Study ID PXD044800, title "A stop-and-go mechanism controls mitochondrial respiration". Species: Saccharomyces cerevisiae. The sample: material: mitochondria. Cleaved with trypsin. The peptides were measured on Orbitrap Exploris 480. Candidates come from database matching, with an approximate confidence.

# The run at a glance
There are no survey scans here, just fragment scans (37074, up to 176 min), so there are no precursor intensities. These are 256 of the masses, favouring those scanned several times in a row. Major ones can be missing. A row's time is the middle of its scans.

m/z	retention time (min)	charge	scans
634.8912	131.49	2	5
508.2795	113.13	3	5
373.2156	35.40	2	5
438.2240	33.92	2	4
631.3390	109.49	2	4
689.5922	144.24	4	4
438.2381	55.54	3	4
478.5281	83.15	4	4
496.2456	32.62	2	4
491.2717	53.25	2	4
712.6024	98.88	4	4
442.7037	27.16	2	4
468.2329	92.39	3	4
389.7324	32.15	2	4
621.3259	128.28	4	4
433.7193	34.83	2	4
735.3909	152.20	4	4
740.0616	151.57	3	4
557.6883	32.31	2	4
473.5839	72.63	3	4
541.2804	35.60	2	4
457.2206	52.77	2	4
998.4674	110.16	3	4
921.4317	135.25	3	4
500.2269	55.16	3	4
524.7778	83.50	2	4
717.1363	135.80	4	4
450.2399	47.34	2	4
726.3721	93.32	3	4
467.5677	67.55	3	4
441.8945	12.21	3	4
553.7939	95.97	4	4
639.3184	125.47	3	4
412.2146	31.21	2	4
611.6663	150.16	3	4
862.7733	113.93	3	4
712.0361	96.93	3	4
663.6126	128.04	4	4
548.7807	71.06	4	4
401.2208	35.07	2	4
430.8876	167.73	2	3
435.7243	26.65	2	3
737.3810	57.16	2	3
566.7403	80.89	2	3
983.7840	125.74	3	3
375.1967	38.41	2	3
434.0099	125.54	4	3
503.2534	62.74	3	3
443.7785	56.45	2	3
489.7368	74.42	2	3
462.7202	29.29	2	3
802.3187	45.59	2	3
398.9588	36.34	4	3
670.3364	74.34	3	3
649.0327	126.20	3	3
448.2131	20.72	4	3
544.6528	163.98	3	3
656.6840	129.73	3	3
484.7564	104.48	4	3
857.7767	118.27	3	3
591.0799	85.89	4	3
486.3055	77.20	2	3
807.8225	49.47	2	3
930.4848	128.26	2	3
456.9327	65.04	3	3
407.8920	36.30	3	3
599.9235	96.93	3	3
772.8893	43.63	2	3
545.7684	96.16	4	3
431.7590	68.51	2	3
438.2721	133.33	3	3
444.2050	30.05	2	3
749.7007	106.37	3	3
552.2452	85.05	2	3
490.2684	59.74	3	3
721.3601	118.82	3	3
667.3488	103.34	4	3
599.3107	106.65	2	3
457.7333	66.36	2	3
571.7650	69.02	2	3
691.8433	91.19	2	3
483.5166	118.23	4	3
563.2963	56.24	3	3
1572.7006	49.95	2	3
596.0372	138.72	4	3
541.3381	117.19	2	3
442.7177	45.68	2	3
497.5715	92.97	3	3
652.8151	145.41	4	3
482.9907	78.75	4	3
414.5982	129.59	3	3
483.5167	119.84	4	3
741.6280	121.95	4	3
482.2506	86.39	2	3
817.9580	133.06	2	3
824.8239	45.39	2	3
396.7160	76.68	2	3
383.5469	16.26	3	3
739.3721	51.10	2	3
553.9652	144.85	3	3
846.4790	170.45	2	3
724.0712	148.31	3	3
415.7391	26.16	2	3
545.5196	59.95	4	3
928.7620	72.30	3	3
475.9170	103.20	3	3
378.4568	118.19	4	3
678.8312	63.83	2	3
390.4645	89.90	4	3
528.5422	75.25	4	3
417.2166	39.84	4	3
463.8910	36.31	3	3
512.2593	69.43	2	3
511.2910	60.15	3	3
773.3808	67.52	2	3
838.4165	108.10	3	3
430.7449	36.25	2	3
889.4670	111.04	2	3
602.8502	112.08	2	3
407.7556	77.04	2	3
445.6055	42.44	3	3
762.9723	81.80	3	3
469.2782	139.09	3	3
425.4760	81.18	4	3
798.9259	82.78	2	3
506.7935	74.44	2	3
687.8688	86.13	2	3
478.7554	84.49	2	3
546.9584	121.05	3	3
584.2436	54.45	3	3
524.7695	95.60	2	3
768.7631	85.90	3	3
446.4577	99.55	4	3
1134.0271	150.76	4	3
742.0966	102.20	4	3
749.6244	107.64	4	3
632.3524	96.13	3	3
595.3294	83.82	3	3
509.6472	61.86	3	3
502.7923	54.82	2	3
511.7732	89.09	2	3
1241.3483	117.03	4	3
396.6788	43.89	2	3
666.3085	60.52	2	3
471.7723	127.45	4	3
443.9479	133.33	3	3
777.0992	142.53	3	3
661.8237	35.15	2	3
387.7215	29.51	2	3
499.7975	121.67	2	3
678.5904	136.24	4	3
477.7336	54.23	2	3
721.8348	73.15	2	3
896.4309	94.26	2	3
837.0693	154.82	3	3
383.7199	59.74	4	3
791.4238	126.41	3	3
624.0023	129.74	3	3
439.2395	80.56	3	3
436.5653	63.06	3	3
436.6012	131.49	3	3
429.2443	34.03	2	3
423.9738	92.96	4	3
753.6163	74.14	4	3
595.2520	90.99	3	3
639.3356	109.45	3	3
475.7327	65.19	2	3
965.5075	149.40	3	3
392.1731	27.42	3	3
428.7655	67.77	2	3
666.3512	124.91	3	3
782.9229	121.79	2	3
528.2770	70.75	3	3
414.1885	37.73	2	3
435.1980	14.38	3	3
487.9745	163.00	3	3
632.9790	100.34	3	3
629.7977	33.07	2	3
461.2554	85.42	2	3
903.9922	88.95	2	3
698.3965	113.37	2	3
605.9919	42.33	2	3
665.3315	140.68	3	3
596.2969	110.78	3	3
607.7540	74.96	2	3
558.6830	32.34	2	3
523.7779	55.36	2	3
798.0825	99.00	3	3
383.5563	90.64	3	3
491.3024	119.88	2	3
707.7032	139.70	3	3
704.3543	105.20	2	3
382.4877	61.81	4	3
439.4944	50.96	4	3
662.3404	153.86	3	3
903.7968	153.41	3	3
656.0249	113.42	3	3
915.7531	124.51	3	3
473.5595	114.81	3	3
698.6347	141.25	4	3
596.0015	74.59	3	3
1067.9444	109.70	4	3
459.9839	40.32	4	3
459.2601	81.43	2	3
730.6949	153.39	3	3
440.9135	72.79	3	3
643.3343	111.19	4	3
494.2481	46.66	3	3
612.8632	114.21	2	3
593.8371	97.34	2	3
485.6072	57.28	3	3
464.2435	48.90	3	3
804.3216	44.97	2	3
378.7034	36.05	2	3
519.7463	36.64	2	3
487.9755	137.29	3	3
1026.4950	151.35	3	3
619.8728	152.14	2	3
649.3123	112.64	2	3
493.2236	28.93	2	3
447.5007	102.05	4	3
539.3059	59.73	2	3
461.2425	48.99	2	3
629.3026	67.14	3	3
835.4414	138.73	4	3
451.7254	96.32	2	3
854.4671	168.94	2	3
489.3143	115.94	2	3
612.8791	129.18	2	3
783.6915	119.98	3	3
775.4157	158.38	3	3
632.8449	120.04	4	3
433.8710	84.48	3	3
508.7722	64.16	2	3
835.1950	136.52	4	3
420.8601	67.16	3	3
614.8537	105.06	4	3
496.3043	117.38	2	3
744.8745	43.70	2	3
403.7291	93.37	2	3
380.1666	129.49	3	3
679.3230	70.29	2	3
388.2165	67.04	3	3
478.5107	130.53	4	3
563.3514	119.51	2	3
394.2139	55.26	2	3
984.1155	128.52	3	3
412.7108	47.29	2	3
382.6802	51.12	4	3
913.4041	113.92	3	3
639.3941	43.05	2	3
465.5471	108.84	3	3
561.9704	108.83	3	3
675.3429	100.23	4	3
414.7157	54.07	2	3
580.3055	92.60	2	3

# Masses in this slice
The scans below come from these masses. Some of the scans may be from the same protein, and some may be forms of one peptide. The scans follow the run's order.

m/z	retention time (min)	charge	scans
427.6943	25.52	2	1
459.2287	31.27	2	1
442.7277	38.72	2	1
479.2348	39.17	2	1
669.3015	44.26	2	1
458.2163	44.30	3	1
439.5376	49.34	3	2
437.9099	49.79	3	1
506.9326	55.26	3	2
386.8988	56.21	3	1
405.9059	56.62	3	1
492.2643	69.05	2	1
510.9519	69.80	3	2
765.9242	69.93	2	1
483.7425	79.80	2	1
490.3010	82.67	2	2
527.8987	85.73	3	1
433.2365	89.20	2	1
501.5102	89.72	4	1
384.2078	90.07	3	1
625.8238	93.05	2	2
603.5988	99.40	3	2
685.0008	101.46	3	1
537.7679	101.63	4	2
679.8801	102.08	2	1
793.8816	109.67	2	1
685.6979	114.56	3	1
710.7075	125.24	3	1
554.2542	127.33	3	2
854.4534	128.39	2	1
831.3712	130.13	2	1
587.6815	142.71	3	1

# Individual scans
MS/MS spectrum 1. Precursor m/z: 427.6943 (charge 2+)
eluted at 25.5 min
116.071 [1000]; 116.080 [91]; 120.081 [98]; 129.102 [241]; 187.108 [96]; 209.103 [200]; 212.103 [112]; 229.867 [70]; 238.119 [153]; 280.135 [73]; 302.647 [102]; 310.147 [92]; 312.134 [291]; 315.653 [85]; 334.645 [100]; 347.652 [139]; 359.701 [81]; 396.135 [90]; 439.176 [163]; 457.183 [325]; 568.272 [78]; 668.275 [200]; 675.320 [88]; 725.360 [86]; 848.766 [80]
Proposed peptides: {"AHTM[Oxidation]PNAP": "99%"}
From: Ammonia transport outward protein 3 (ATO3, Q12359)
Interpreted peaks:
y1+: 116.071
y2+: 187.108
b2+: 209.103
internal PN: 212.103
b3+: 310.147
b6++: 334.645
b4-H2O+: 439.176
b4+: 457.183
b6+: 668.275
b7-CH4SO+: 675.320

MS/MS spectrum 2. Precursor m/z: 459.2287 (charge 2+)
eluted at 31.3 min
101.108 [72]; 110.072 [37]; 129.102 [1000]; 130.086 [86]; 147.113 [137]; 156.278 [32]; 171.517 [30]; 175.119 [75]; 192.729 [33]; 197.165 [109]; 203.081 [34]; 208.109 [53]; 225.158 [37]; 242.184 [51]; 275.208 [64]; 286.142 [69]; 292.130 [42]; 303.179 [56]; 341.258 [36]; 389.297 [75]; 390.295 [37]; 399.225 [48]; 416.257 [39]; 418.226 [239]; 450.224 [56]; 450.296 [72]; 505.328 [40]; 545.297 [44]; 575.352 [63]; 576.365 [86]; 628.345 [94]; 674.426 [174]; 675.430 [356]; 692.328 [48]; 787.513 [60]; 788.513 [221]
Proposed peptides: {"QPM[Oxidation]ELQR": "90%"}
From: MIOREX complex component 3 (MRX3, P38172)
Interpreted peaks:
y1+: 175.119
b2-H2O+: 208.109
y2+: 303.179
y3-NH3+: 399.225
y3+: 416.257
parent-H2O++: 450.224
y4+: 545.297
y5+: 692.328

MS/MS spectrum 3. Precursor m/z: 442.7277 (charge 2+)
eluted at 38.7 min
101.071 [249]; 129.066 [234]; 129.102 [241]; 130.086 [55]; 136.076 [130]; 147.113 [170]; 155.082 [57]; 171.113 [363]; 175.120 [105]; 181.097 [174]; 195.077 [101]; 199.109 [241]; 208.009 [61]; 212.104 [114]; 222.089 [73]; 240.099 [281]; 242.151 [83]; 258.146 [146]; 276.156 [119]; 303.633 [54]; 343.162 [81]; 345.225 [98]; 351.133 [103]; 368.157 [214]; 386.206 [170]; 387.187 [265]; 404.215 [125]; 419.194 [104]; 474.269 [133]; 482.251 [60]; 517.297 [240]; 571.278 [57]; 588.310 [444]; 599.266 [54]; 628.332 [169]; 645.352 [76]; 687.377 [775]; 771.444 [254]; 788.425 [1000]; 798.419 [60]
Proposed peptides: {"[Gln->pyro-Glu]-QQQLQEK": "99%"}
From: Protein PET54 (PET54, P10834)
Interpreted peaks:
imm(Q): 101.071
y1-H2O+: 129.102
y1-NH3+: 130.086
y1+: 147.113
a2+: 212.104
b2-H2O+: 222.089
b2+: 240.099
y2-H2O+: 258.146
y2+: 276.156
b3-NH3+: 351.133
b3+: 368.157
y3-H2O+: 386.206
y3-NH3+: 387.187
y3+: 404.215
y4+: 517.297
y5-NH3+: 628.332
y5+: 645.352

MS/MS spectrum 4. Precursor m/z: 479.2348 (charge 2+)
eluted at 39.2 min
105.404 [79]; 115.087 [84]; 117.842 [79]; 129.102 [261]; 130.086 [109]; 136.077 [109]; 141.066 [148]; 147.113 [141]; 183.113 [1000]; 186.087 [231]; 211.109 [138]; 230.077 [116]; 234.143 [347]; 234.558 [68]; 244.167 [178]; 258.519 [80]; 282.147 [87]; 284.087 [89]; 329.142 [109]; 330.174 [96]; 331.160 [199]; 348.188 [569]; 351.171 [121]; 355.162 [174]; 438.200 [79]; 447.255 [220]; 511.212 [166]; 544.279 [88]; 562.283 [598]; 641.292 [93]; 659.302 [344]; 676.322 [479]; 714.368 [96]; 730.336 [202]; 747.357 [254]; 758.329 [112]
Proposed peptides: {"[Gln->pyro-Glu]-QVANDVNSK": "99%"}
From: Altered inheritance of mitochondria protein 24, mitochondrial (AIM24, P47127)
Interpreted peaks:
y1-H2O+: 129.102
y1-NH3+: 130.086
y1+: 147.113
a2+: 183.113
internal AN: 186.087
b2+: 211.109
internal ND: 230.077
y2+: 234.143
b3+: 282.147
internal NDV: 329.142
y3-H2O+: 330.174
y3-NH3+: 331.160
y3+: 348.188
y4+: 447.255
b5+: 511.212
y5-H2O+: 544.279
y5+: 562.283
y6-NH3+: 659.302
y6+: 676.322
y7-NH3+: 730.336
y7+: 747.357

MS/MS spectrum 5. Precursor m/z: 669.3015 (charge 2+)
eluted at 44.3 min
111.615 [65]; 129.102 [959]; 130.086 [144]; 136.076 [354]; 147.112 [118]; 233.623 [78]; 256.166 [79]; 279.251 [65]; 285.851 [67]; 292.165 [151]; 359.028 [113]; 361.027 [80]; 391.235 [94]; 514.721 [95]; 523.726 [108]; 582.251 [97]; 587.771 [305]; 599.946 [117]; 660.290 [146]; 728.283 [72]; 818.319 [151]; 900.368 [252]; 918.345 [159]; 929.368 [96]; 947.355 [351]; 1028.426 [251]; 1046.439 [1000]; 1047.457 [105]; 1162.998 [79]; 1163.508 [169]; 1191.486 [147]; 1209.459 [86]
Proposed peptides: {"YKVENEDQYK + a sodium ion in place of a proton (+21.982 Da) (site open)": "90%"}
From: Cytochrome c oxidase subunit 6, mitochondrial (COX6, P00427)
Interpreted peaks:
y1-H2O+: 129.102
y1-NH3+: 130.086
imm(Y): 136.076
y1+: 147.112
b2+: 292.165
b3+: 391.235
b8++: 514.721
y8++: 523.726
y9++: 587.771
parent-H2O++: 660.290
y6+: 818.319
b7+: 900.368
y7-H2O+: 929.368
y7+: 947.355
b8+: 1028.426
y8+: 1046.439
b9+: 1191.486

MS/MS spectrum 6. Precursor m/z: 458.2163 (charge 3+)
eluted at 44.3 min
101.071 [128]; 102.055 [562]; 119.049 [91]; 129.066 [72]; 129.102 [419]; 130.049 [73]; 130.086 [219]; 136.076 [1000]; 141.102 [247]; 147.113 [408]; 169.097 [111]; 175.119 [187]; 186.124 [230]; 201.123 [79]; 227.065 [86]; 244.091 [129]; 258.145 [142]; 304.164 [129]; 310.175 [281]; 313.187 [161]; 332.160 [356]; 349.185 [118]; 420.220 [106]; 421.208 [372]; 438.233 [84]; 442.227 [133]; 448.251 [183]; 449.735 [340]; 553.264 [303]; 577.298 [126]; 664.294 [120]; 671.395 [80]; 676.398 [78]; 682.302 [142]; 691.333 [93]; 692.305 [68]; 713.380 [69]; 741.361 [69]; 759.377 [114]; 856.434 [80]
Proposed peptides: {"YK[Carbamidomethyl]VENEDQYK": "35%", "[Carbamidomethyl]-YKVENEDQYK": "35%", "anything else": "30%"}
The site of the modification is ambiguous.
From: Cytochrome c oxidase subunit 6, mitochondrial (COX6, P00427), if the peptide is right
Interpreted peaks, taking the likeliest candidate:
imm(Q): 101.071
imm(E): 102.055
y1-H2O+: 129.102
y1-NH3+: 130.086
imm(Y): 136.076
y1+: 147.113
internal EN: 244.091
y2+: 310.175
b2-NH3+: 332.160
b2+: 349.185
y3-H2O+: 420.220
y3-NH3+: 421.208
y3+: 438.233
b3+: 448.251
y4+: 553.264
b4+: 577.298
y5-H2O+: 664.294
y5+: 682.302
b5+: 691.333

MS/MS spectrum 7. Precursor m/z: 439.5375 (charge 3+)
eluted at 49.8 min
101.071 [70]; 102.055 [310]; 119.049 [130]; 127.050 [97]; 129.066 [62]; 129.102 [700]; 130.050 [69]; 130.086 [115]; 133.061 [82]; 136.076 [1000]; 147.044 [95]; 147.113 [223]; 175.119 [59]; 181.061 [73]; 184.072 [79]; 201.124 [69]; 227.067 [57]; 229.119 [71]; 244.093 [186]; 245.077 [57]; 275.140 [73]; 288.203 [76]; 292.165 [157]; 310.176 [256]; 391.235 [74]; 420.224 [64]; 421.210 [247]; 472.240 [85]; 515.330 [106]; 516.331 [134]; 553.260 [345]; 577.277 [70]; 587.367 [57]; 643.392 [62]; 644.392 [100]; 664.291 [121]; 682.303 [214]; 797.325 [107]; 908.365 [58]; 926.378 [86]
Relative to scan 5, this peptide measures about 21.00 Da lighter. The peaks in common include scan 5's b2+, b3+ and y1+. Moved by the same mass, divided by the ion's charge: scan 5's y6+ to 797.325, y7+ to 926.378, y9++ to 577.277.
Proposed peptides: {"YKVEN[Deamidated]EDQYK": "99%"}
From: Cytochrome c oxidase subunit 6, mitochondrial (COX6, P00427)
Interpreted peaks:
imm(Q): 101.071
imm(E): 102.055
y1-H2O+: 129.102
y1-NH3+: 130.086
imm(Y): 136.076
y1+: 147.113
internal VE-CO: 201.124
internal EN[Deamidated]-H2O: 227.067
internal VE: 229.119
internal DQ: 244.093
internal EN[Deamidated]: 245.077
b2-NH3+: 275.140
b2+: 292.165
y2+: 310.176
b3+: 391.235
y3-H2O+: 420.224
y3-NH3+: 421.210
internal KVEN[Deamidated]: 472.240
y4+: 553.260
y9++: 577.277
y5-H2O+: 664.291
y5+: 682.303
y6+: 797.325
y7-H2O+: 908.365
y7+: 926.378

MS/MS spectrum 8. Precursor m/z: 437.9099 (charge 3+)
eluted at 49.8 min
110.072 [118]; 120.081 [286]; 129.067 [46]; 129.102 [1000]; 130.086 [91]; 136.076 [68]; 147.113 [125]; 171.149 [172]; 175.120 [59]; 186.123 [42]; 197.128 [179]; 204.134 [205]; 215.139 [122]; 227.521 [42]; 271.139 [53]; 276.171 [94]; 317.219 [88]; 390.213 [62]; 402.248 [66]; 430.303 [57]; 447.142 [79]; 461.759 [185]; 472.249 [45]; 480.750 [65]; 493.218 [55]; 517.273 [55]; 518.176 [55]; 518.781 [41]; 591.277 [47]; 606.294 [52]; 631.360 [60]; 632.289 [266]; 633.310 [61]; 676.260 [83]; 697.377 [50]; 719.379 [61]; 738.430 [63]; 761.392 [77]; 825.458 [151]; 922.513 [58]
Proposed peptides: {"FKNPSNGHIIGK": "99%"}
From: Small ribosomal subunit protein mS23 (RSM25, P40496)
Interpreted peaks:
imm(H): 110.072
imm(F): 120.081
y1-H2O+: 129.102
y1-NH3+: 130.086
y1+: 147.113
y2-H2O+: 186.123
y2+: 204.134
b2+: 276.171
y3+: 317.219
b3+: 390.213
y4+: 430.303
y9++: 461.759
internal PSNGH: 493.218
y10++: 518.781
y7+: 738.430
y8+: 825.458
y9+: 922.513

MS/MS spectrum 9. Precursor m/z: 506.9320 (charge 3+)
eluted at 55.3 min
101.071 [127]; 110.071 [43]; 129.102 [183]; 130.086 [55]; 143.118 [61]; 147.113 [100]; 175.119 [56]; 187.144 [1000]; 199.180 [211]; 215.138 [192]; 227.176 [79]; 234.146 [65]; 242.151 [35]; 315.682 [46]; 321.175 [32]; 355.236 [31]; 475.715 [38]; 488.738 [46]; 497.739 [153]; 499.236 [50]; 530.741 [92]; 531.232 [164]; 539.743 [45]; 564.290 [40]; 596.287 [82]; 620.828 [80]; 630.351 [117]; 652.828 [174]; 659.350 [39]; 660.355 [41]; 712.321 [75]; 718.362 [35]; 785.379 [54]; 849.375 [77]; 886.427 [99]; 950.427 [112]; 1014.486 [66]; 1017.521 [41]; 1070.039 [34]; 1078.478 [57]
Proposed peptides: {"TILIQTHEM[Oxidation]TTSK": "99%"}
From: Altered inheritance of mitochondria protein 24, mitochondrial (AIM24, P47127)
Interpreted peaks:
imm(Q): 101.071
imm(H): 110.071
y1-H2O+: 129.102
y1-NH3+: 130.086
y1+: 147.113
a2+: 187.144
internal IL-CO: 199.180
b2+: 215.138
internal IL: 227.176
y2+: 234.146
internal IQ: 242.151
internal LIQ: 355.236
y8++: 475.715
y9-H2O++: 530.741
y9-NH3++: 531.232
y9++: 539.743
y10-CH4SO++: 564.290
y10++: 596.287
y11-CH4SO++: 620.828
y11++: 652.828
y6+: 712.321
y7-CH4SO+: 785.379
y7+: 849.375
y8-CH4SO+: 886.427
y8+: 950.427
y9-CH4SO+: 1014.486
y9+: 1078.478

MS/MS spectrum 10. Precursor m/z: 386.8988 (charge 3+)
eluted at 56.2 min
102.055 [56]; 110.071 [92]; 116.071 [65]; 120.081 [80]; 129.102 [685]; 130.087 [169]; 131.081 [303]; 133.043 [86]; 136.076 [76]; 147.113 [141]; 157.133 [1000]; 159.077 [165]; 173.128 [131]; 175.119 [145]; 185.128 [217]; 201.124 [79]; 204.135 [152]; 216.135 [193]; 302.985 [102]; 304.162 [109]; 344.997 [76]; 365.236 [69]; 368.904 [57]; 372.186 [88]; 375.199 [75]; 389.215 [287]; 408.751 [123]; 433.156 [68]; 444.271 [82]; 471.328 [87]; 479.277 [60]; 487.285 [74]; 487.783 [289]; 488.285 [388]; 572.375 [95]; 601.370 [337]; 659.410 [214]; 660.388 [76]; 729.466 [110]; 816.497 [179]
Proposed peptides: {"ALSASKLVGQGK": "99%"}
From: ATP synthase subunit 5, mitochondrial (ATP5, P09457)
Interpreted peaks:
y1-H2O+: 129.102
y1-NH3+: 130.087
internal SA-CO: 131.081
y1+: 147.113
a2+: 157.133
internal SA: 159.077
internal LS-CO: 173.128
b2+: 185.128
internal LS: 201.124
y2+: 204.135
internal SK: 216.135
y7++: 365.236
y4-NH3+: 372.186
y4+: 389.215
y8++: 408.751
y9++: 444.271
y10-NH3++: 479.277
y10++: 487.783
y5+: 488.285
y6+: 601.370
y7+: 729.466
y8+: 816.497

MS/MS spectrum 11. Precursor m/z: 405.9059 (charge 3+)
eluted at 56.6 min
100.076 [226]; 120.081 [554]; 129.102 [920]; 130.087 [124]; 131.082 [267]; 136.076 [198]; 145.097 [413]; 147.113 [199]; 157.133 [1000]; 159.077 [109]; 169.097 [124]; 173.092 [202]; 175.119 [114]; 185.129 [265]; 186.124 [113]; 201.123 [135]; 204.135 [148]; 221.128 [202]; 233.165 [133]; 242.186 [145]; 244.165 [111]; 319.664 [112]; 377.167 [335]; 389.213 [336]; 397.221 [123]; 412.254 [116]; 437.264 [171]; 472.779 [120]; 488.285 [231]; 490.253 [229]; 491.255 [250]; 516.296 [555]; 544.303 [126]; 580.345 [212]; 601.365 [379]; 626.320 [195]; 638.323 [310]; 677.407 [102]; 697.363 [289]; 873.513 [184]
Against scan 10, this peptide measures about 57.02 Da heavier. Recurring here: scan 10's b2+, y1+, y2+, y4+, y5+ and y6+. Shifted by that mass, divided by the ion's charge: scan 10's y8+ to 873.513, y8++ to 437.264, y9++ to 472.779, y10++ to 516.296.
Proposed peptides: {"ALSASK[Carbamidomethyl]LVGQGK": "75%", "anything else": "25%"}
From: ATP synthase subunit 5, mitochondrial (ATP5, P09457), if the peptide is right
Interpreted peaks:
y1-H2O+: 129.102
y1-NH3+: 130.087
y1+: 147.113
a2+: 157.133
b2+: 185.129
y2-H2O+: 186.124
y2+: 204.135
a3+: 244.165
y4+: 389.213
y8++: 437.264
y9++: 472.779
y5+: 488.285
y10++: 516.296
y6+: 601.365
y8+: 873.513

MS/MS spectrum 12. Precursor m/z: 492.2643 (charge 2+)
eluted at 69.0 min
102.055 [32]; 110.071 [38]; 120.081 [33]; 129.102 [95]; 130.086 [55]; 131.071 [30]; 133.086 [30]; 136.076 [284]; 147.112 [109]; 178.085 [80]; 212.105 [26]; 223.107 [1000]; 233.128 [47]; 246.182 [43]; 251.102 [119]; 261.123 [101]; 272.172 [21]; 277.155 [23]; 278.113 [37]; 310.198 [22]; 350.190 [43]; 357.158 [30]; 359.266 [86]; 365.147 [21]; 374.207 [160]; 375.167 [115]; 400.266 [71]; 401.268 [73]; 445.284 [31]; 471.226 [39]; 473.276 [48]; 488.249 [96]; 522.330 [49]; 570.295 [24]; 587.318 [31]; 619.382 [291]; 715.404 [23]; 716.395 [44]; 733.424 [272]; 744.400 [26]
Proposed peptides: {"SYNPYLVK": "99%"}
From: Protein PET54 (PET54, P10834)
Interpreted peaks:
y1-H2O+: 129.102
y1-NH3+: 130.086
imm(Y): 136.076
y1+: 147.112
internal NP: 212.105
a2+: 223.107
internal PY-CO: 233.128
y2+: 246.182
b2+: 251.102
internal PY: 261.123
internal YL: 277.155
internal YN: 278.113
y5++: 310.198
y3+: 359.266
b3+: 365.147
internal PYL: 374.207
internal YNP: 375.167
internal PYLV: 473.276
internal NPYL: 488.249
y4+: 522.330
y5+: 619.382
y6-NH3+: 716.395
y6+: 733.424

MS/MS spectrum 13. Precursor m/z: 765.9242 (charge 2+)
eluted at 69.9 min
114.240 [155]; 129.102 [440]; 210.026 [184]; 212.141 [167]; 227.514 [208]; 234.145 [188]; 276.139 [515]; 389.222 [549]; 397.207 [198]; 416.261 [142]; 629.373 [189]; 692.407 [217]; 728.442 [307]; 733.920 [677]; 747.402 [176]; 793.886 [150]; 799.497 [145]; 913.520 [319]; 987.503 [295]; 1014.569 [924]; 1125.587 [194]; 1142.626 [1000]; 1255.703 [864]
Proposed peptides: {"M[Oxidation]KIQTNAVNVLQR": "99%"}
From: Small ribosomal subunit protein mS23 (RSM25, P40496)
Interpreted peaks:
b2-CH4SO+: 212.141
b2+: 276.139
b3+: 389.222
y3+: 416.261
y5+: 629.373
y12++: 692.407
y6+: 728.442
y8+: 913.520
y9+: 1014.569
y10+: 1142.626
y11+: 1255.703

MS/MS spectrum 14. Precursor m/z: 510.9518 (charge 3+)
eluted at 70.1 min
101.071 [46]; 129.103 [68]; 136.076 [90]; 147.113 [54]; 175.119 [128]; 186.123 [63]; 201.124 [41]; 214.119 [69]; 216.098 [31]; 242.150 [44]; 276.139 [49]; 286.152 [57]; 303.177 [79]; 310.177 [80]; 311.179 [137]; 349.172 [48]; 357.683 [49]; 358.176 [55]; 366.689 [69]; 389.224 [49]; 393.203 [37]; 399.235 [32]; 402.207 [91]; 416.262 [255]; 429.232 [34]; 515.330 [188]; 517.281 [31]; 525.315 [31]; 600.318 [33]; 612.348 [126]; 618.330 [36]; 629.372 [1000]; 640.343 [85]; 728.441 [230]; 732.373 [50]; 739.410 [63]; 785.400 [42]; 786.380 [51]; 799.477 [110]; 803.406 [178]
Same neutral mass as scan 13, in a different charge state and at about the same time. Recurring here: that scan's b2+, b3+, y3+, y5+ and y6+.
Proposed peptides: {"M[Oxidation]KIQTNAVNVLQR": "98%"}
From: Small ribosomal subunit protein mS23 (RSM25, P40496)
Interpreted peaks:
imm(Q): 101.071
y1+: 175.119
internal VN-CO: 186.123
internal VN: 214.119
internal TN: 216.098
internal IQ: 242.150
b2+: 276.139
y2-NH3+: 286.152
y2+: 303.177
b6-H2O++: 357.683
b6-NH3++: 358.176
b6++: 366.689
b3+: 389.224
b7-H2O++: 393.203
y3-NH3+: 399.235
b7++: 402.207
y3+: 416.262
y4+: 515.330
b4+: 517.281
b5-H2O+: 600.318
y5-NH3+: 612.348
b5+: 618.330
y5+: 629.372
y6+: 728.441
b6+: 732.373
b7-CH4SO+: 739.410
b7-H2O+: 785.400
b7-NH3+: 786.380
y7+: 799.477
b7+: 803.406

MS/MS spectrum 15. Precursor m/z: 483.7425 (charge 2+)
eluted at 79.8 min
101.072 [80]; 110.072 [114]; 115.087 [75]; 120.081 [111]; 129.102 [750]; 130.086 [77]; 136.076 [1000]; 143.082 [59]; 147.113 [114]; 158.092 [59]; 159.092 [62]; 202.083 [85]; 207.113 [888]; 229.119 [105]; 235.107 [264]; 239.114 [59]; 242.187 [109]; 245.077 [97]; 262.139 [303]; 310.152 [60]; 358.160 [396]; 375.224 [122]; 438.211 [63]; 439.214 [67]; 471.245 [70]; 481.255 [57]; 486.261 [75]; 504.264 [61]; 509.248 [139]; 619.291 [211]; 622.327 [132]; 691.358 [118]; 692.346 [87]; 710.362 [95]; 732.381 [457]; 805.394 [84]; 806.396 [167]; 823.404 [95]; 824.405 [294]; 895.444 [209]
Proposed peptides: {"AYLDELKD": "99%"}
From: Cytochrome c oxidase subunit 6, mitochondrial (COX6, P00427)
Interpreted peaks:
imm(Y): 136.076
a2+: 207.113
internal LD: 229.119
b2+: 235.107
internal LK: 242.187
internal DE: 245.077
y2+: 262.139
y5++: 310.152
internal LDE: 358.160
y3+: 375.224
y7-H2O++: 439.214
internal LDEL: 471.245
y4-H2O+: 486.261
y4+: 504.264
y5+: 619.291
y6+: 732.381
y7+: 895.444

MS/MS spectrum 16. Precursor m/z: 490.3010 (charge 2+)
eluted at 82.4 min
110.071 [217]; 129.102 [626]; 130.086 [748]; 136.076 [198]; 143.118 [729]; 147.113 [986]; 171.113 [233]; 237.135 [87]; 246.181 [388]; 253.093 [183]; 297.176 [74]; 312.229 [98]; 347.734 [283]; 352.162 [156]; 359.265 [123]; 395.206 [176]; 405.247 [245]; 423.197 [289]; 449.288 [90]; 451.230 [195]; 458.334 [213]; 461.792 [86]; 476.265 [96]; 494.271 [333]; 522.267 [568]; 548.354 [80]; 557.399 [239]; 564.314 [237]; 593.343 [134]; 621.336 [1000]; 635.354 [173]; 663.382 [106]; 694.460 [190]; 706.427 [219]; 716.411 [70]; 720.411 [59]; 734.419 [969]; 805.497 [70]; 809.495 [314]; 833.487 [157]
Proposed peptides: {"RYLTSIVK": "60%", "anything else": "40%"}
From: Putative uncharacterized membrane protein YAL059C-A (YAL059C-A, A0A023PYD0), if the peptide is right
Interpreted peaks:
y1-H2O+: 129.102
y1-NH3+: 130.086
imm(Y): 136.076
y1+: 147.113
y2+: 246.181
y3+: 359.265
a5+: 593.343
b5+: 621.336
a6+: 706.427
b6-H2O+: 716.411
b6+: 734.419
a7+: 805.497
b7+: 833.487

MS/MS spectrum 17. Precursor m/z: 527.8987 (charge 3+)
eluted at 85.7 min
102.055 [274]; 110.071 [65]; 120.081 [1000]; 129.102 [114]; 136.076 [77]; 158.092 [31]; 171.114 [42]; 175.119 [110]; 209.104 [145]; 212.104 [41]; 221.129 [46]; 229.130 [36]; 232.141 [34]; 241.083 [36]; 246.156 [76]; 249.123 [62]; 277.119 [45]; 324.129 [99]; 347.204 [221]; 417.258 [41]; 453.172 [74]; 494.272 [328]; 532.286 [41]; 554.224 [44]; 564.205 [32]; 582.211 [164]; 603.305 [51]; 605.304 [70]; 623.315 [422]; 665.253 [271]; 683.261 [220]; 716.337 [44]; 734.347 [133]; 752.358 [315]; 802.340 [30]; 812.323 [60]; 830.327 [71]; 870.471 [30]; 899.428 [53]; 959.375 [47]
Proposed peptides: {"AHDEETFEEFTAR": "99%"}
From: Cytochrome c oxidase subunit 6, mitochondrial (COX6, P00427)
Interpreted peaks:
imm(E): 102.055
imm(H): 110.071
imm(F): 120.081
y1-NH3+: 158.092
y1+: 175.119
b2+: 209.104
internal TF-CO: 221.129
y2-NH3+: 229.130
y2+: 246.156
internal TF: 249.123
internal FE: 277.119
b3+: 324.129
y3+: 347.204
b4+: 453.172
y4+: 494.272
a5+: 554.224
b5-H2O+: 564.205
b5+: 582.211
y5-H2O+: 605.304
y5+: 623.315
b6-H2O+: 665.253
b6+: 683.261
y6-H2O+: 734.347
y6+: 752.358
a7+: 802.340
b7-H2O+: 812.323
b7+: 830.327
y7+: 899.428
b8+: 959.375

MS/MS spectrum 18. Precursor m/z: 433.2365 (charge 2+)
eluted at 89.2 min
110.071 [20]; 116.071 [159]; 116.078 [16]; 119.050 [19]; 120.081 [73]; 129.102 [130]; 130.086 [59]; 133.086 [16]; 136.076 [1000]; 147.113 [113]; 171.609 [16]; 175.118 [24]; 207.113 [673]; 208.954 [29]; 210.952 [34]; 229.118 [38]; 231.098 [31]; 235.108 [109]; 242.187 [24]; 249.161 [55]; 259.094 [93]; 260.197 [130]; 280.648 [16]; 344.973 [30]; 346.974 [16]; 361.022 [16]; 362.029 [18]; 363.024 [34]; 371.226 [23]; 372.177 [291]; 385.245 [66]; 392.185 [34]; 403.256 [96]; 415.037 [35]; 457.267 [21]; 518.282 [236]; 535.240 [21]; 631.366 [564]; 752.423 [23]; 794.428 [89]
Against scan 15, this peptide measures about 101.01 Da lighter. Recurring here: that scan's b2+. Moved by the same mass: that scan's y4+ to 403.256 (y3+ here), y5+ to 518.282 (y4+ here), y6+ to 631.366 (y5+ here), y7+ to 794.428 (y6+ here).
Proposed peptides: {"AYLDE[Methyl]LK": "90%"}
From: Cytochrome c oxidase subunit 6, mitochondrial (COX6, P00427)
Interpreted peaks:
y1-H2O+: 129.102
y1-NH3+: 130.086
imm(Y): 136.076
y1+: 147.113
a2+: 207.113
internal LD: 229.118
internal DE[Methyl]-CO: 231.098
b2+: 235.108
y2-H2O+: 242.187
internal DE[Methyl]: 259.094
y2+: 260.197
internal LDE[Methyl]: 372.177
y3-H2O+: 385.245
internal YLD: 392.185
y3+: 403.256
y4+: 518.282
internal YLDE[Methyl]: 535.240
y5+: 631.366
y6+: 794.428

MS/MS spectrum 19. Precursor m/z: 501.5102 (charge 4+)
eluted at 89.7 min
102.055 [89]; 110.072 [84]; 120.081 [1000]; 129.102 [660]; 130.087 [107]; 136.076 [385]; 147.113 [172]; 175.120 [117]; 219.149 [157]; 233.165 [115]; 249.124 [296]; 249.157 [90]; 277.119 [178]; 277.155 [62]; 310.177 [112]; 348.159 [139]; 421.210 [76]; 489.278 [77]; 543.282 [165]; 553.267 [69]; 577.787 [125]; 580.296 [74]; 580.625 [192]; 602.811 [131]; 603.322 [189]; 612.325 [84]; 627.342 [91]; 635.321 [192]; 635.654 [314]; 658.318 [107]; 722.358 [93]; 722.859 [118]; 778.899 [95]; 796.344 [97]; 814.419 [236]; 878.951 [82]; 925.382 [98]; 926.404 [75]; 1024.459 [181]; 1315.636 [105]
Relative to scan 7, the neutral mass is about 686.42 Da heavier. Shared peaks include scan 7's y1+, y2+ and y4+.
Proposed peptides: {"VFEALKYKVENEDQYK": "99%"}
From: Cytochrome c oxidase subunit 6, mitochondrial (COX6, P00427)
Interpreted peaks:
imm(E): 102.055
imm(F): 120.081
y1-H2O+: 129.102
y1-NH3+: 130.087
imm(Y): 136.076
y1+: 147.113
a2+: 219.149
internal FE-CO: 249.124
internal FE: 277.119
y2+: 310.177
internal FEA: 348.159
y3-NH3+: 421.210
y13+++: 543.282
y4+: 553.267
y15+++: 635.321
y15+++ isotope: 635.654
y10++: 658.318
y11++: 722.358
y11++ isotope: 722.859
y12++: 778.899
y6+: 796.344
y13++: 814.419
y14++: 878.951
y7+: 925.382
y8+: 1024.459
y10+: 1315.636

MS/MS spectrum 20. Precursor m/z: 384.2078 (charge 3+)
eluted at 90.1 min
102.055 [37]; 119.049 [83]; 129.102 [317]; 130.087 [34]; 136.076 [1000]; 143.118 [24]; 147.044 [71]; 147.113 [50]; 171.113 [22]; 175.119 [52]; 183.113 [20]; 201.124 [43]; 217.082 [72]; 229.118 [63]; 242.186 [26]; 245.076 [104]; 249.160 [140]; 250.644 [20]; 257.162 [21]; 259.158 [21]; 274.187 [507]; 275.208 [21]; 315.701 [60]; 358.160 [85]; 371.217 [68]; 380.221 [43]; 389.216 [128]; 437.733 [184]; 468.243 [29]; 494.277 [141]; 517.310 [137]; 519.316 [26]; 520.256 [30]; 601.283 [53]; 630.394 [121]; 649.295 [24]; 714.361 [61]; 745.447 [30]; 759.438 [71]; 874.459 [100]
Proposed peptides: {"YLDELKDVR": "99%"}
From: Cytochrome c oxidase subunit 6, mitochondrial (COX6, P00427)
Interpreted peaks:
imm(E): 102.055
imm(Y): 136.076
y1+: 175.119
internal LD-CO: 201.124
internal DE-CO: 217.082
internal LD: 229.118
internal LK: 242.186
internal DE: 245.076
a2+: 249.160
y4-NH3++: 250.644
y2-NH3+: 257.162
y4++: 259.158
y2+: 274.187
y5++: 315.701
internal LDE: 358.160
y6-H2O++: 371.217
y6++: 380.221
y3+: 389.216
y7++: 437.733
y8++: 494.277
y4+: 517.310
y5+: 630.394
y6+: 759.438
y7+: 874.459

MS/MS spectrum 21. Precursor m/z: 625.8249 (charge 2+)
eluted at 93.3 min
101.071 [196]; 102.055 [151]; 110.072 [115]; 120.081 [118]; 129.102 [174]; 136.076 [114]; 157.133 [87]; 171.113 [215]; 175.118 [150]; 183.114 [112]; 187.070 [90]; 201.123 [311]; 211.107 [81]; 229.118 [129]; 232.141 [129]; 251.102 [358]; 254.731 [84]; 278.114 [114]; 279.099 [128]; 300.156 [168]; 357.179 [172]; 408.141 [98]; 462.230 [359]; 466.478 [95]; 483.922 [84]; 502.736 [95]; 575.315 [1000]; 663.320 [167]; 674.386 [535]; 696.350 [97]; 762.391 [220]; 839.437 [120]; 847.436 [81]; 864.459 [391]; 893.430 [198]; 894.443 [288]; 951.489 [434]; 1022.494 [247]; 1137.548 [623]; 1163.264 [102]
Proposed peptides: none found

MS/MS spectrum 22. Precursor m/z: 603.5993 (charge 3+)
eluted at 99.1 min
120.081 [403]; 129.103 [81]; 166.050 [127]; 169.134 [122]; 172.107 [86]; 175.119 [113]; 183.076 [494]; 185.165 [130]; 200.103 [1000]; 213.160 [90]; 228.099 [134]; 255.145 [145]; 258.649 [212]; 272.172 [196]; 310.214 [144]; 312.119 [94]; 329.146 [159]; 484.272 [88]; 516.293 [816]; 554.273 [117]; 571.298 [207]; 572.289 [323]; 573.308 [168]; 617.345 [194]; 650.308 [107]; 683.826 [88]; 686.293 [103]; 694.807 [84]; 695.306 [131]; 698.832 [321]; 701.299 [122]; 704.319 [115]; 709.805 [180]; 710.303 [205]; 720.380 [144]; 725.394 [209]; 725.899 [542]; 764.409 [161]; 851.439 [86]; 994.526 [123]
Proposed peptides: none found

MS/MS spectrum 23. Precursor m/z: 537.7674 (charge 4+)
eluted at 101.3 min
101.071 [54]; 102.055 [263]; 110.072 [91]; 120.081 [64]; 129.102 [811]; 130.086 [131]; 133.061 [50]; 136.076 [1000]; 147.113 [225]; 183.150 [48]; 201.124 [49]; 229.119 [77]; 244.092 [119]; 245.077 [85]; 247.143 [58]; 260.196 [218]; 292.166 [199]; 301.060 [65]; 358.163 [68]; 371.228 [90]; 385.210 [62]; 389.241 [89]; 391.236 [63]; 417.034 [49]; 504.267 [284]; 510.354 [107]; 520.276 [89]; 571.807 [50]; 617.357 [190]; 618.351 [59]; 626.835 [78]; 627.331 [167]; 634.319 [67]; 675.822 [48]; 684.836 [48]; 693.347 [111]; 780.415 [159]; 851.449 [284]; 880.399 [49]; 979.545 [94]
Against scan 5, the neutral mass is about 810.45 Da heavier. Recurring here: scan 5's b2+, b3+ and y1+.
Proposed peptides: {"YKVENEDQYKAYLDELK": "99%"}
From: Cytochrome c oxidase subunit 6, mitochondrial (COX6, P00427)
Interpreted peaks:
imm(Q): 101.071
imm(E): 102.055
y1-H2O+: 129.102
y1-NH3+: 130.086
imm(Y): 136.076
y1+: 147.113
internal VE-CO: 201.124
internal VE: 229.119
internal EN: 244.092
internal ED: 245.077
y2+: 260.196
b2+: 292.166
internal LDE: 358.163
y3-H2O+: 371.228
y3+: 389.241
b3+: 391.236
y4+: 504.267
b4+: 520.276
y9++: 571.807
y5+: 617.357
y10-H2O++: 626.835
y10-NH3++: 627.331
b5+: 634.319
b11-H2O++: 675.822
y11++: 693.347
y6+: 780.415
y7+: 851.449
y8+: 979.545

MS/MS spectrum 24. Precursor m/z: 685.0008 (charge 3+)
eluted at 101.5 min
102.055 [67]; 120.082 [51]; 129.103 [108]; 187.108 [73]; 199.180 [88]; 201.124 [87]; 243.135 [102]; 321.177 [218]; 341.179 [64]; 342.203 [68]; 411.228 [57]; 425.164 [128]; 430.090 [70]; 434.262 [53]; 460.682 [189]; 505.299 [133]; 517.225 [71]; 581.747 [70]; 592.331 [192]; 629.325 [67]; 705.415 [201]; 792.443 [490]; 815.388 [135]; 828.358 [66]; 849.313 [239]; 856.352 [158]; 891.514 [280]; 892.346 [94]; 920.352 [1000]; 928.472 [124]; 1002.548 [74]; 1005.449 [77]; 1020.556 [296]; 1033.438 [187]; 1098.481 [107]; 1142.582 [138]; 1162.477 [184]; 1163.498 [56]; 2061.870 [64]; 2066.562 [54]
Proposed peptides: {"NRM[Oxidation]DSDGGAIEVSLSAISSK": "99%"}
From: Probable proline--tRNA ligase, mitochondrial (AIM10, P39965)
Interpreted peaks:
imm(E): 102.055
y1-H2O+: 129.103
internal VS: 187.108
internal SL: 201.124
internal IE: 243.135
y3+: 321.177
internal IEV: 342.203
b8++: 425.164
y4+: 434.262
b9++: 460.682
y5+: 505.299
b10++: 517.225
b11++: 581.747
y6+: 592.331
y7+: 705.415
y8+: 792.443
b8+: 849.313
b9-CH4SO+: 856.352
y9+: 891.514
b9+: 920.352
y10-H2O+: 1002.548
a10+: 1005.449
y10+: 1020.556
b10+: 1033.438
b11-CH4SO+: 1098.481
b11+: 1162.477

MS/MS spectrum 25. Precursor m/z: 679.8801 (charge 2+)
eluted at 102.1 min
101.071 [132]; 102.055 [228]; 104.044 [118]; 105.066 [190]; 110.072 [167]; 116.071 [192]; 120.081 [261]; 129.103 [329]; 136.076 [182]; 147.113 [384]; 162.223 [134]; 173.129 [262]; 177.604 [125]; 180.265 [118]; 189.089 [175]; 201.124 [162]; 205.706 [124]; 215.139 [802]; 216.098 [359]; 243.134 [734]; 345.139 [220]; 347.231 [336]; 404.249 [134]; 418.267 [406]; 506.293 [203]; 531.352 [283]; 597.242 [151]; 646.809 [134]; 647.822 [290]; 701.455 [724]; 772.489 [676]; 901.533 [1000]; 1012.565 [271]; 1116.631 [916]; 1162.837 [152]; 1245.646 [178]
Proposed peptides: {"LESQEAGLIASLK": "99%"}
From: Mitochondrial inner membrane protein SHH4 (SHH4, Q06236)
Interpreted peaks:
imm(Q): 101.071
imm(E): 102.055
y1-H2O+: 129.103
y1+: 147.113
internal SL-CO: 173.129
internal SL: 201.124
a2+: 215.139
internal SQ: 216.098
b2+: 243.134
internal ESQ: 345.139
y3+: 347.231
y4+: 418.267
y10-H2O++: 506.293
y5+: 531.352
y7+: 701.455
y8+: 772.489
y9+: 901.533
y10-NH3+: 1012.565
y11+: 1116.631

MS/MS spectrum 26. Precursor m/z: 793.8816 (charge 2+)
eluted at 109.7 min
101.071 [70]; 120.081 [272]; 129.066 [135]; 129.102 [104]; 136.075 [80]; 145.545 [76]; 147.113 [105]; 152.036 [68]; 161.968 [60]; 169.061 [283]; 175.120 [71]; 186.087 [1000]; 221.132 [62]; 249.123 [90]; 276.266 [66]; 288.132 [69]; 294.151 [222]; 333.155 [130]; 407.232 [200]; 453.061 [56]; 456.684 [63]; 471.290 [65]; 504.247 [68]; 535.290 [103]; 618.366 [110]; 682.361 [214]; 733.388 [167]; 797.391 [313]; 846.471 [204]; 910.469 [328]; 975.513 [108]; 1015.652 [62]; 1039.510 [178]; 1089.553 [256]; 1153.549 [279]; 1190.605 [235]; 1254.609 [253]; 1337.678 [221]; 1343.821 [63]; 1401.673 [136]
Proposed peptides: {"GQFTNELDFQLM[Oxidation]K": "99%"}
From: Protein PET54 (PET54, P10834)
Interpreted peaks:
imm(Q): 101.071
imm(F): 120.081
y1-H2O+: 129.102
y1+: 147.113
b2-NH3+: 169.061
b2+: 186.087
internal FT: 249.123
y2+: 294.151
b3+: 333.155
y3+: 407.232
y4-CH4SO+: 471.290
internal LDFQ: 504.247
y4+: 535.290
y5+: 682.361
y6-CH4SO+: 733.388
y6+: 797.391
y7-CH4SO+: 846.471
y7+: 910.469
y8-CH4SO+: 975.513
y8+: 1039.510
y9-CH4SO+: 1089.553
y9+: 1153.549
y10-CH4SO+: 1190.605
y10+: 1254.609
y11-CH4SO+: 1337.678
y11+: 1401.673

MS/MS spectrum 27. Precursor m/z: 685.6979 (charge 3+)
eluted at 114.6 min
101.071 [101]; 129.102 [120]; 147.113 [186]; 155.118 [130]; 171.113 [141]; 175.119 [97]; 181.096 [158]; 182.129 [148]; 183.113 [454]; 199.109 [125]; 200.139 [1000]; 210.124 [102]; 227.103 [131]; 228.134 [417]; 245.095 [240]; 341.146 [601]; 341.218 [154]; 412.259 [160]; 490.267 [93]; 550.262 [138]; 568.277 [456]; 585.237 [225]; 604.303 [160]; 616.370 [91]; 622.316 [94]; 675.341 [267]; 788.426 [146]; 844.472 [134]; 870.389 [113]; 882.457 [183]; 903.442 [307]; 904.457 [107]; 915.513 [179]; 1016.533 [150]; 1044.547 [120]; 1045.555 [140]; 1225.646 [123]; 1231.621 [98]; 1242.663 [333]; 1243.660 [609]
Proposed peptides: {"NILAINGQSQLDIANSVER": "99%"}
From: Altered inheritance of mitochondria protein 24, mitochondrial (AIM24, P47127)
Interpreted peaks:
imm(Q): 101.071
y1+: 175.119
a2+: 200.139
b2-H2O+: 210.124
b2+: 228.134
b3+: 341.218
b4+: 412.259
y4+: 490.267
y5+: 604.303
y6+: 675.341
y7+: 788.426
y8+: 903.442
y9+: 1016.533
y11+: 1231.621
Probable second peptide in the scan: QVPENPM[Oxidation]PTEADIQDILK (3+), giving y1+ 147.113, y5+ 616.370, y7+ 844.472, y8+ 915.513, y11+ 1242.663

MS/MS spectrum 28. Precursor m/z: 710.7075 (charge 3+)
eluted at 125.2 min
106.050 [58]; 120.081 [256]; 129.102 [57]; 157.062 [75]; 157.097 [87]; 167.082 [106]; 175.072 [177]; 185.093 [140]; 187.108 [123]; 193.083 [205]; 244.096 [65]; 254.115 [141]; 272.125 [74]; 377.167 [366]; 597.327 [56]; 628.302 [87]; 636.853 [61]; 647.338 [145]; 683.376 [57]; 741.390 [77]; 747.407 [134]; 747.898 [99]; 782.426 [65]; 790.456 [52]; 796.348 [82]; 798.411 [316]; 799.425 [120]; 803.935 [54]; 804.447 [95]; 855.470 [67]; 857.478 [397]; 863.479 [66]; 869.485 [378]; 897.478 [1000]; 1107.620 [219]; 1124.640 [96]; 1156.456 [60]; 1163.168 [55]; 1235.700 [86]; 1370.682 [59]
Proposed peptides: {"DVRQELGVPLKEELFPSSS": "99%"}
From: Cytochrome c oxidase subunit 6, mitochondrial (COX6, P00427)
Interpreted peaks:
y1+: 106.050
imm(F): 120.081
internal GV-CO: 129.102
internal GV: 157.097
internal PS-H2O: 167.082
y2-H2O+: 175.072
internal PS: 185.093
a2+: 187.108
y2+: 193.083
internal PSS-H2O: 254.115
internal PSS: 272.125
y4+: 377.167
internal PLKEE: 597.327
b5+: 628.302
b6+: 741.390
b13++: 747.407
b7+: 798.411
b14++: 803.935
a8+: 869.485
b8+: 897.478
b10+: 1107.620
b11+: 1235.700

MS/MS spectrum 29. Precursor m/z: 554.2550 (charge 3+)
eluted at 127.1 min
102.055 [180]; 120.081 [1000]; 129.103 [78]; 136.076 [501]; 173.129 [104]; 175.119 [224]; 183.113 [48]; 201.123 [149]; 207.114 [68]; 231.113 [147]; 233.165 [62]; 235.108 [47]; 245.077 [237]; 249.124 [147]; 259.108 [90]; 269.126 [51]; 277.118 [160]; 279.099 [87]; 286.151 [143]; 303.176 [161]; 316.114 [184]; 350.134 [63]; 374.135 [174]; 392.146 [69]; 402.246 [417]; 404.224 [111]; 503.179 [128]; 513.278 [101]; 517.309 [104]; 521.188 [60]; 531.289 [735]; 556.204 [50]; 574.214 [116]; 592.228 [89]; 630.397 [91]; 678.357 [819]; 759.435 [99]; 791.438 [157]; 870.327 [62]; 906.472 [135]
Proposed peptides: {"EFDEAYDLFEVQR": "99%"}
From: Cytochrome c oxidase subunit 6, mitochondrial (COX6, P00427)
Interpreted peaks:
a1+: 102.055
imm(F): 120.081
imm(Y): 136.076
y1+: 175.119
internal AY-CO: 207.114
internal AY: 235.108
internal DE: 245.077
a2+: 249.124
b2-H2O+: 259.108
b2+: 277.118
internal YD: 279.099
y2-NH3+: 286.151
y2+: 303.176
internal DEA: 316.114
internal AYD: 350.134
b3-H2O+: 374.135
b3+: 392.146
y3+: 402.246
b4-H2O+: 503.179
y4-H2O+: 513.278
b4+: 521.188
y4+: 531.289
b5-H2O+: 574.214
b5+: 592.228
y5+: 678.357
y6+: 791.438
b7+: 870.327
y7+: 906.472

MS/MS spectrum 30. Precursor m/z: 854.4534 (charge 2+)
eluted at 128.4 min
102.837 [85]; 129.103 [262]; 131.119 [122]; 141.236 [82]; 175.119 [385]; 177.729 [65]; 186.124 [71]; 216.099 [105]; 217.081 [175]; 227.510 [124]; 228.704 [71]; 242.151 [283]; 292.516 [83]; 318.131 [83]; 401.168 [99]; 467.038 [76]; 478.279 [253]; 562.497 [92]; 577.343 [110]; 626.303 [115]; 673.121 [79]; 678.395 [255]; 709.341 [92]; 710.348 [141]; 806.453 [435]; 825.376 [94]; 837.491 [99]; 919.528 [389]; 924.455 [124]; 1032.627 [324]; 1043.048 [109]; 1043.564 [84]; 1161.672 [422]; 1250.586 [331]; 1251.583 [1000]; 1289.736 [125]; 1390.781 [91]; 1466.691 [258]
Proposed peptides: {"SETTQELLQTVGFVR": "90%"}
From: Probable proline--tRNA ligase, mitochondrial (AIM10, P39965)
Interpreted peaks:
y1+: 175.119
b2+: 217.081
internal LQ: 242.151
b3+: 318.131
b4-H2O+: 401.168
y4+: 478.279
y5+: 577.343
y6+: 678.395
y7+: 806.453
y8+: 919.528
y9+: 1032.627
y10+: 1161.672
y11+: 1289.736
y12+: 1390.781

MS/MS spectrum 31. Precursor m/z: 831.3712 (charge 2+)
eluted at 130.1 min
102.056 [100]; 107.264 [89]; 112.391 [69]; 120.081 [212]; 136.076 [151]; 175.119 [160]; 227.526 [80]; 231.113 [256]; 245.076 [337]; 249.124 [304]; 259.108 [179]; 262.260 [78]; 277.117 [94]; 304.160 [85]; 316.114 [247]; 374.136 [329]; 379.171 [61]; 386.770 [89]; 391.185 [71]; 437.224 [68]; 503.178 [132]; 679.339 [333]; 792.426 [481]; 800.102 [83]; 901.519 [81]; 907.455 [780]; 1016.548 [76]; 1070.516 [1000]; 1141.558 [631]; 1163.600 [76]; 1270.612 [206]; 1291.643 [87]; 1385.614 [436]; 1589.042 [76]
Relative to scan 29, this peptide measures about 0.98 Da heavier. The peaks in common include scan 29's b2+ and y1+. Shifted by that mass: that scan's y2+ to 304.160, y5+ to 679.339, y6+ to 792.426, y7+ to 907.455.
Proposed peptides: {"EFDEAYDLFEVQ[Deamidated]R": "99%"}
From: Cytochrome c oxidase subunit 6, mitochondrial (COX6, P00427)
Interpreted peaks:
a1+: 102.056
imm(F): 120.081
imm(Y): 136.076
y1+: 175.119
internal DE: 245.076
a2+: 249.124
b2-H2O+: 259.108
b2+: 277.117
y2+: 304.160
internal DEA: 316.114
b3-H2O+: 374.136
b4-H2O+: 503.178
y5+: 679.339
y6+: 792.426
y7+: 907.455
y8+: 1070.516
y9+: 1141.558
y10+: 1270.612
y11+: 1385.614

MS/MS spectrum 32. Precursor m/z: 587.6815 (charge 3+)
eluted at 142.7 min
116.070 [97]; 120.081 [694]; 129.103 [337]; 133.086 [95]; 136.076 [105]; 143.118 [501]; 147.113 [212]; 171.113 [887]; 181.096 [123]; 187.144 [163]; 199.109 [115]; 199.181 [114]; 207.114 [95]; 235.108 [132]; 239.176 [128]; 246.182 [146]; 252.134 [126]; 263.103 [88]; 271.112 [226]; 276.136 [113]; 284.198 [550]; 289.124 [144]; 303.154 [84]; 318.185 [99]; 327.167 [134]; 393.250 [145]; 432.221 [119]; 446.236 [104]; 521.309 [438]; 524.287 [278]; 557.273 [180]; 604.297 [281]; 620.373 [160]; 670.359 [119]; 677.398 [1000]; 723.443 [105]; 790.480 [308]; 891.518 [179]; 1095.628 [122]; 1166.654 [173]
Proposed peptides: {"AVILPTAGFTLGVGAFVK": "99%"}
From: MIOREX complex component 3 (MRX3, P38172)
Interpreted peaks:
imm(F): 120.081
y1-H2O+: 129.103
a2+: 143.118
y1+: 147.113
b2+: 171.113
internal PT-H2O: 181.096
internal PT: 199.109
y2+: 246.182
internal AGF: 276.136
b3+: 284.198
internal PTAG: 327.167
y3+: 393.250
y5+: 521.309
y6+: 620.373
y7+: 677.398
b8+: 723.443
y8+: 790.480
y9+: 891.518
y11+: 1095.628
y12+: 1166.654

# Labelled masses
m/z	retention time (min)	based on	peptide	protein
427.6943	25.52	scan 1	AHTM[Oxidation]PNAP	ATO3
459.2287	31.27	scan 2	QPM[Oxidation]ELQR	MRX3
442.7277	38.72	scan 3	[Gln->pyro-Glu]-QQQLQEK	PET54
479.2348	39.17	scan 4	[Gln->pyro-Glu]-QVANDVNSK	AIM24
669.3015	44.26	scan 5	YKVENEDQYK and a sodium ion in place of a proton (+21.982 Da), position not fixed by the fragments	COX6
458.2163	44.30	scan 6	YK[Carbamidomethyl]VENEDQYK (only a guess)	COX6, if the peptide is right
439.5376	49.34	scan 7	YKVEN[Deamidated]EDQYK	COX6
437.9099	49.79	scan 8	FKNPSNGHIIGK	RSM25
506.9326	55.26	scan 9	TILIQTHEM[Oxidation]TTSK	AIM24
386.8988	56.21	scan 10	ALSASKLVGQGK	ATP5
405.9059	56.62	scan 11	ALSASK[Carbamidomethyl]LVGQGK (uncertain)	ATP5, if the peptide is right
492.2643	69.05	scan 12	SYNPYLVK	PET54
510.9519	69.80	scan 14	M[Oxidation]KIQTNAVNVLQR	RSM25
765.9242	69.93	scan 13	M[Oxidation]KIQTNAVNVLQR	RSM25
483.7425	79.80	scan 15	AYLDELKD	COX6
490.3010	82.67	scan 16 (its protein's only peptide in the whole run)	RYLTSIVK (uncertain)	YAL059C-A, if the peptide is right (rests on one peptide)
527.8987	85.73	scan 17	AHDEETFEEFTAR	COX6
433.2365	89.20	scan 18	AYLDE[Methyl]LK	COX6
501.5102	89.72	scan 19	VFEALKYKVENEDQYK	COX6
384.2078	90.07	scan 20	YLDELKDVR	COX6
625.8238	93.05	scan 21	unlabelled	-
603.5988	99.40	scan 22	unlabelled	-
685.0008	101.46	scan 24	NRM[Oxidation]DSDGGAIEVSLSAISSK	AIM10
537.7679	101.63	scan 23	YKVENEDQYKAYLDELK	COX6
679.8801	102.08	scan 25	LESQEAGLIASLK	SHH4
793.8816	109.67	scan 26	GQFTNELDFQLM[Oxidation]K	PET54
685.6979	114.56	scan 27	NILAINGQSQLDIANSVER	AIM24
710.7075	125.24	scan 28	DVRQELGVPLKEELFPSSS	COX6
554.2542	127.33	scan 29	EFDEAYDLFEVQR	COX6
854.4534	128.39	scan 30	SETTQELLQTVGFVR	AIM10
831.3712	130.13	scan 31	EFDEAYDLFEVQ[Deamidated]R	COX6
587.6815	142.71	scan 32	AVILPTAGFTLGVGAFVK	MRX3

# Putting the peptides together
- Scans 2 and 32: 2 peptides of MIOREX complex component 3 (MRX3, P38172). These scans cover residues 15-32 and 60-66 of its 270 residues.
- Scans 3, 12 and 26: 3 peptides of Protein PET54 (PET54, P10834). These scans cover residues 43-49, 58-65 and 81-93 of its 293 residues.
- Scans 4, 9 and 27: 3 peptides of Altered inheritance of mitochondria protein 24, mitochondrial (AIM24, P47127). These scans cover residues 228-246, 316-328 and 356-364 of its 394 residues.
- Scans 5, 7, 15, 17, 18, 19, 20, 23, 28, 29 and 31: 9 peptides of Cytochrome c oxidase subunit 6, mitochondrial (COX6, P00427). These scans cover residues 43-55, 59-71 and 107-148 of its 148 residues. Scan 6 may belong here too.
- Scans 8, 13 and 14: 2 peptides of Small ribosomal subunit protein mS23 (RSM25, P40496). These scans cover residues 1-13 and 48-59 of its 264 residues.
- Scans 24 and 30: 2 peptides of Probable proline--tRNA ligase, mitochondrial (AIM10, P39965). These scans cover residues 26-40 and 66-85 of its 576 residues.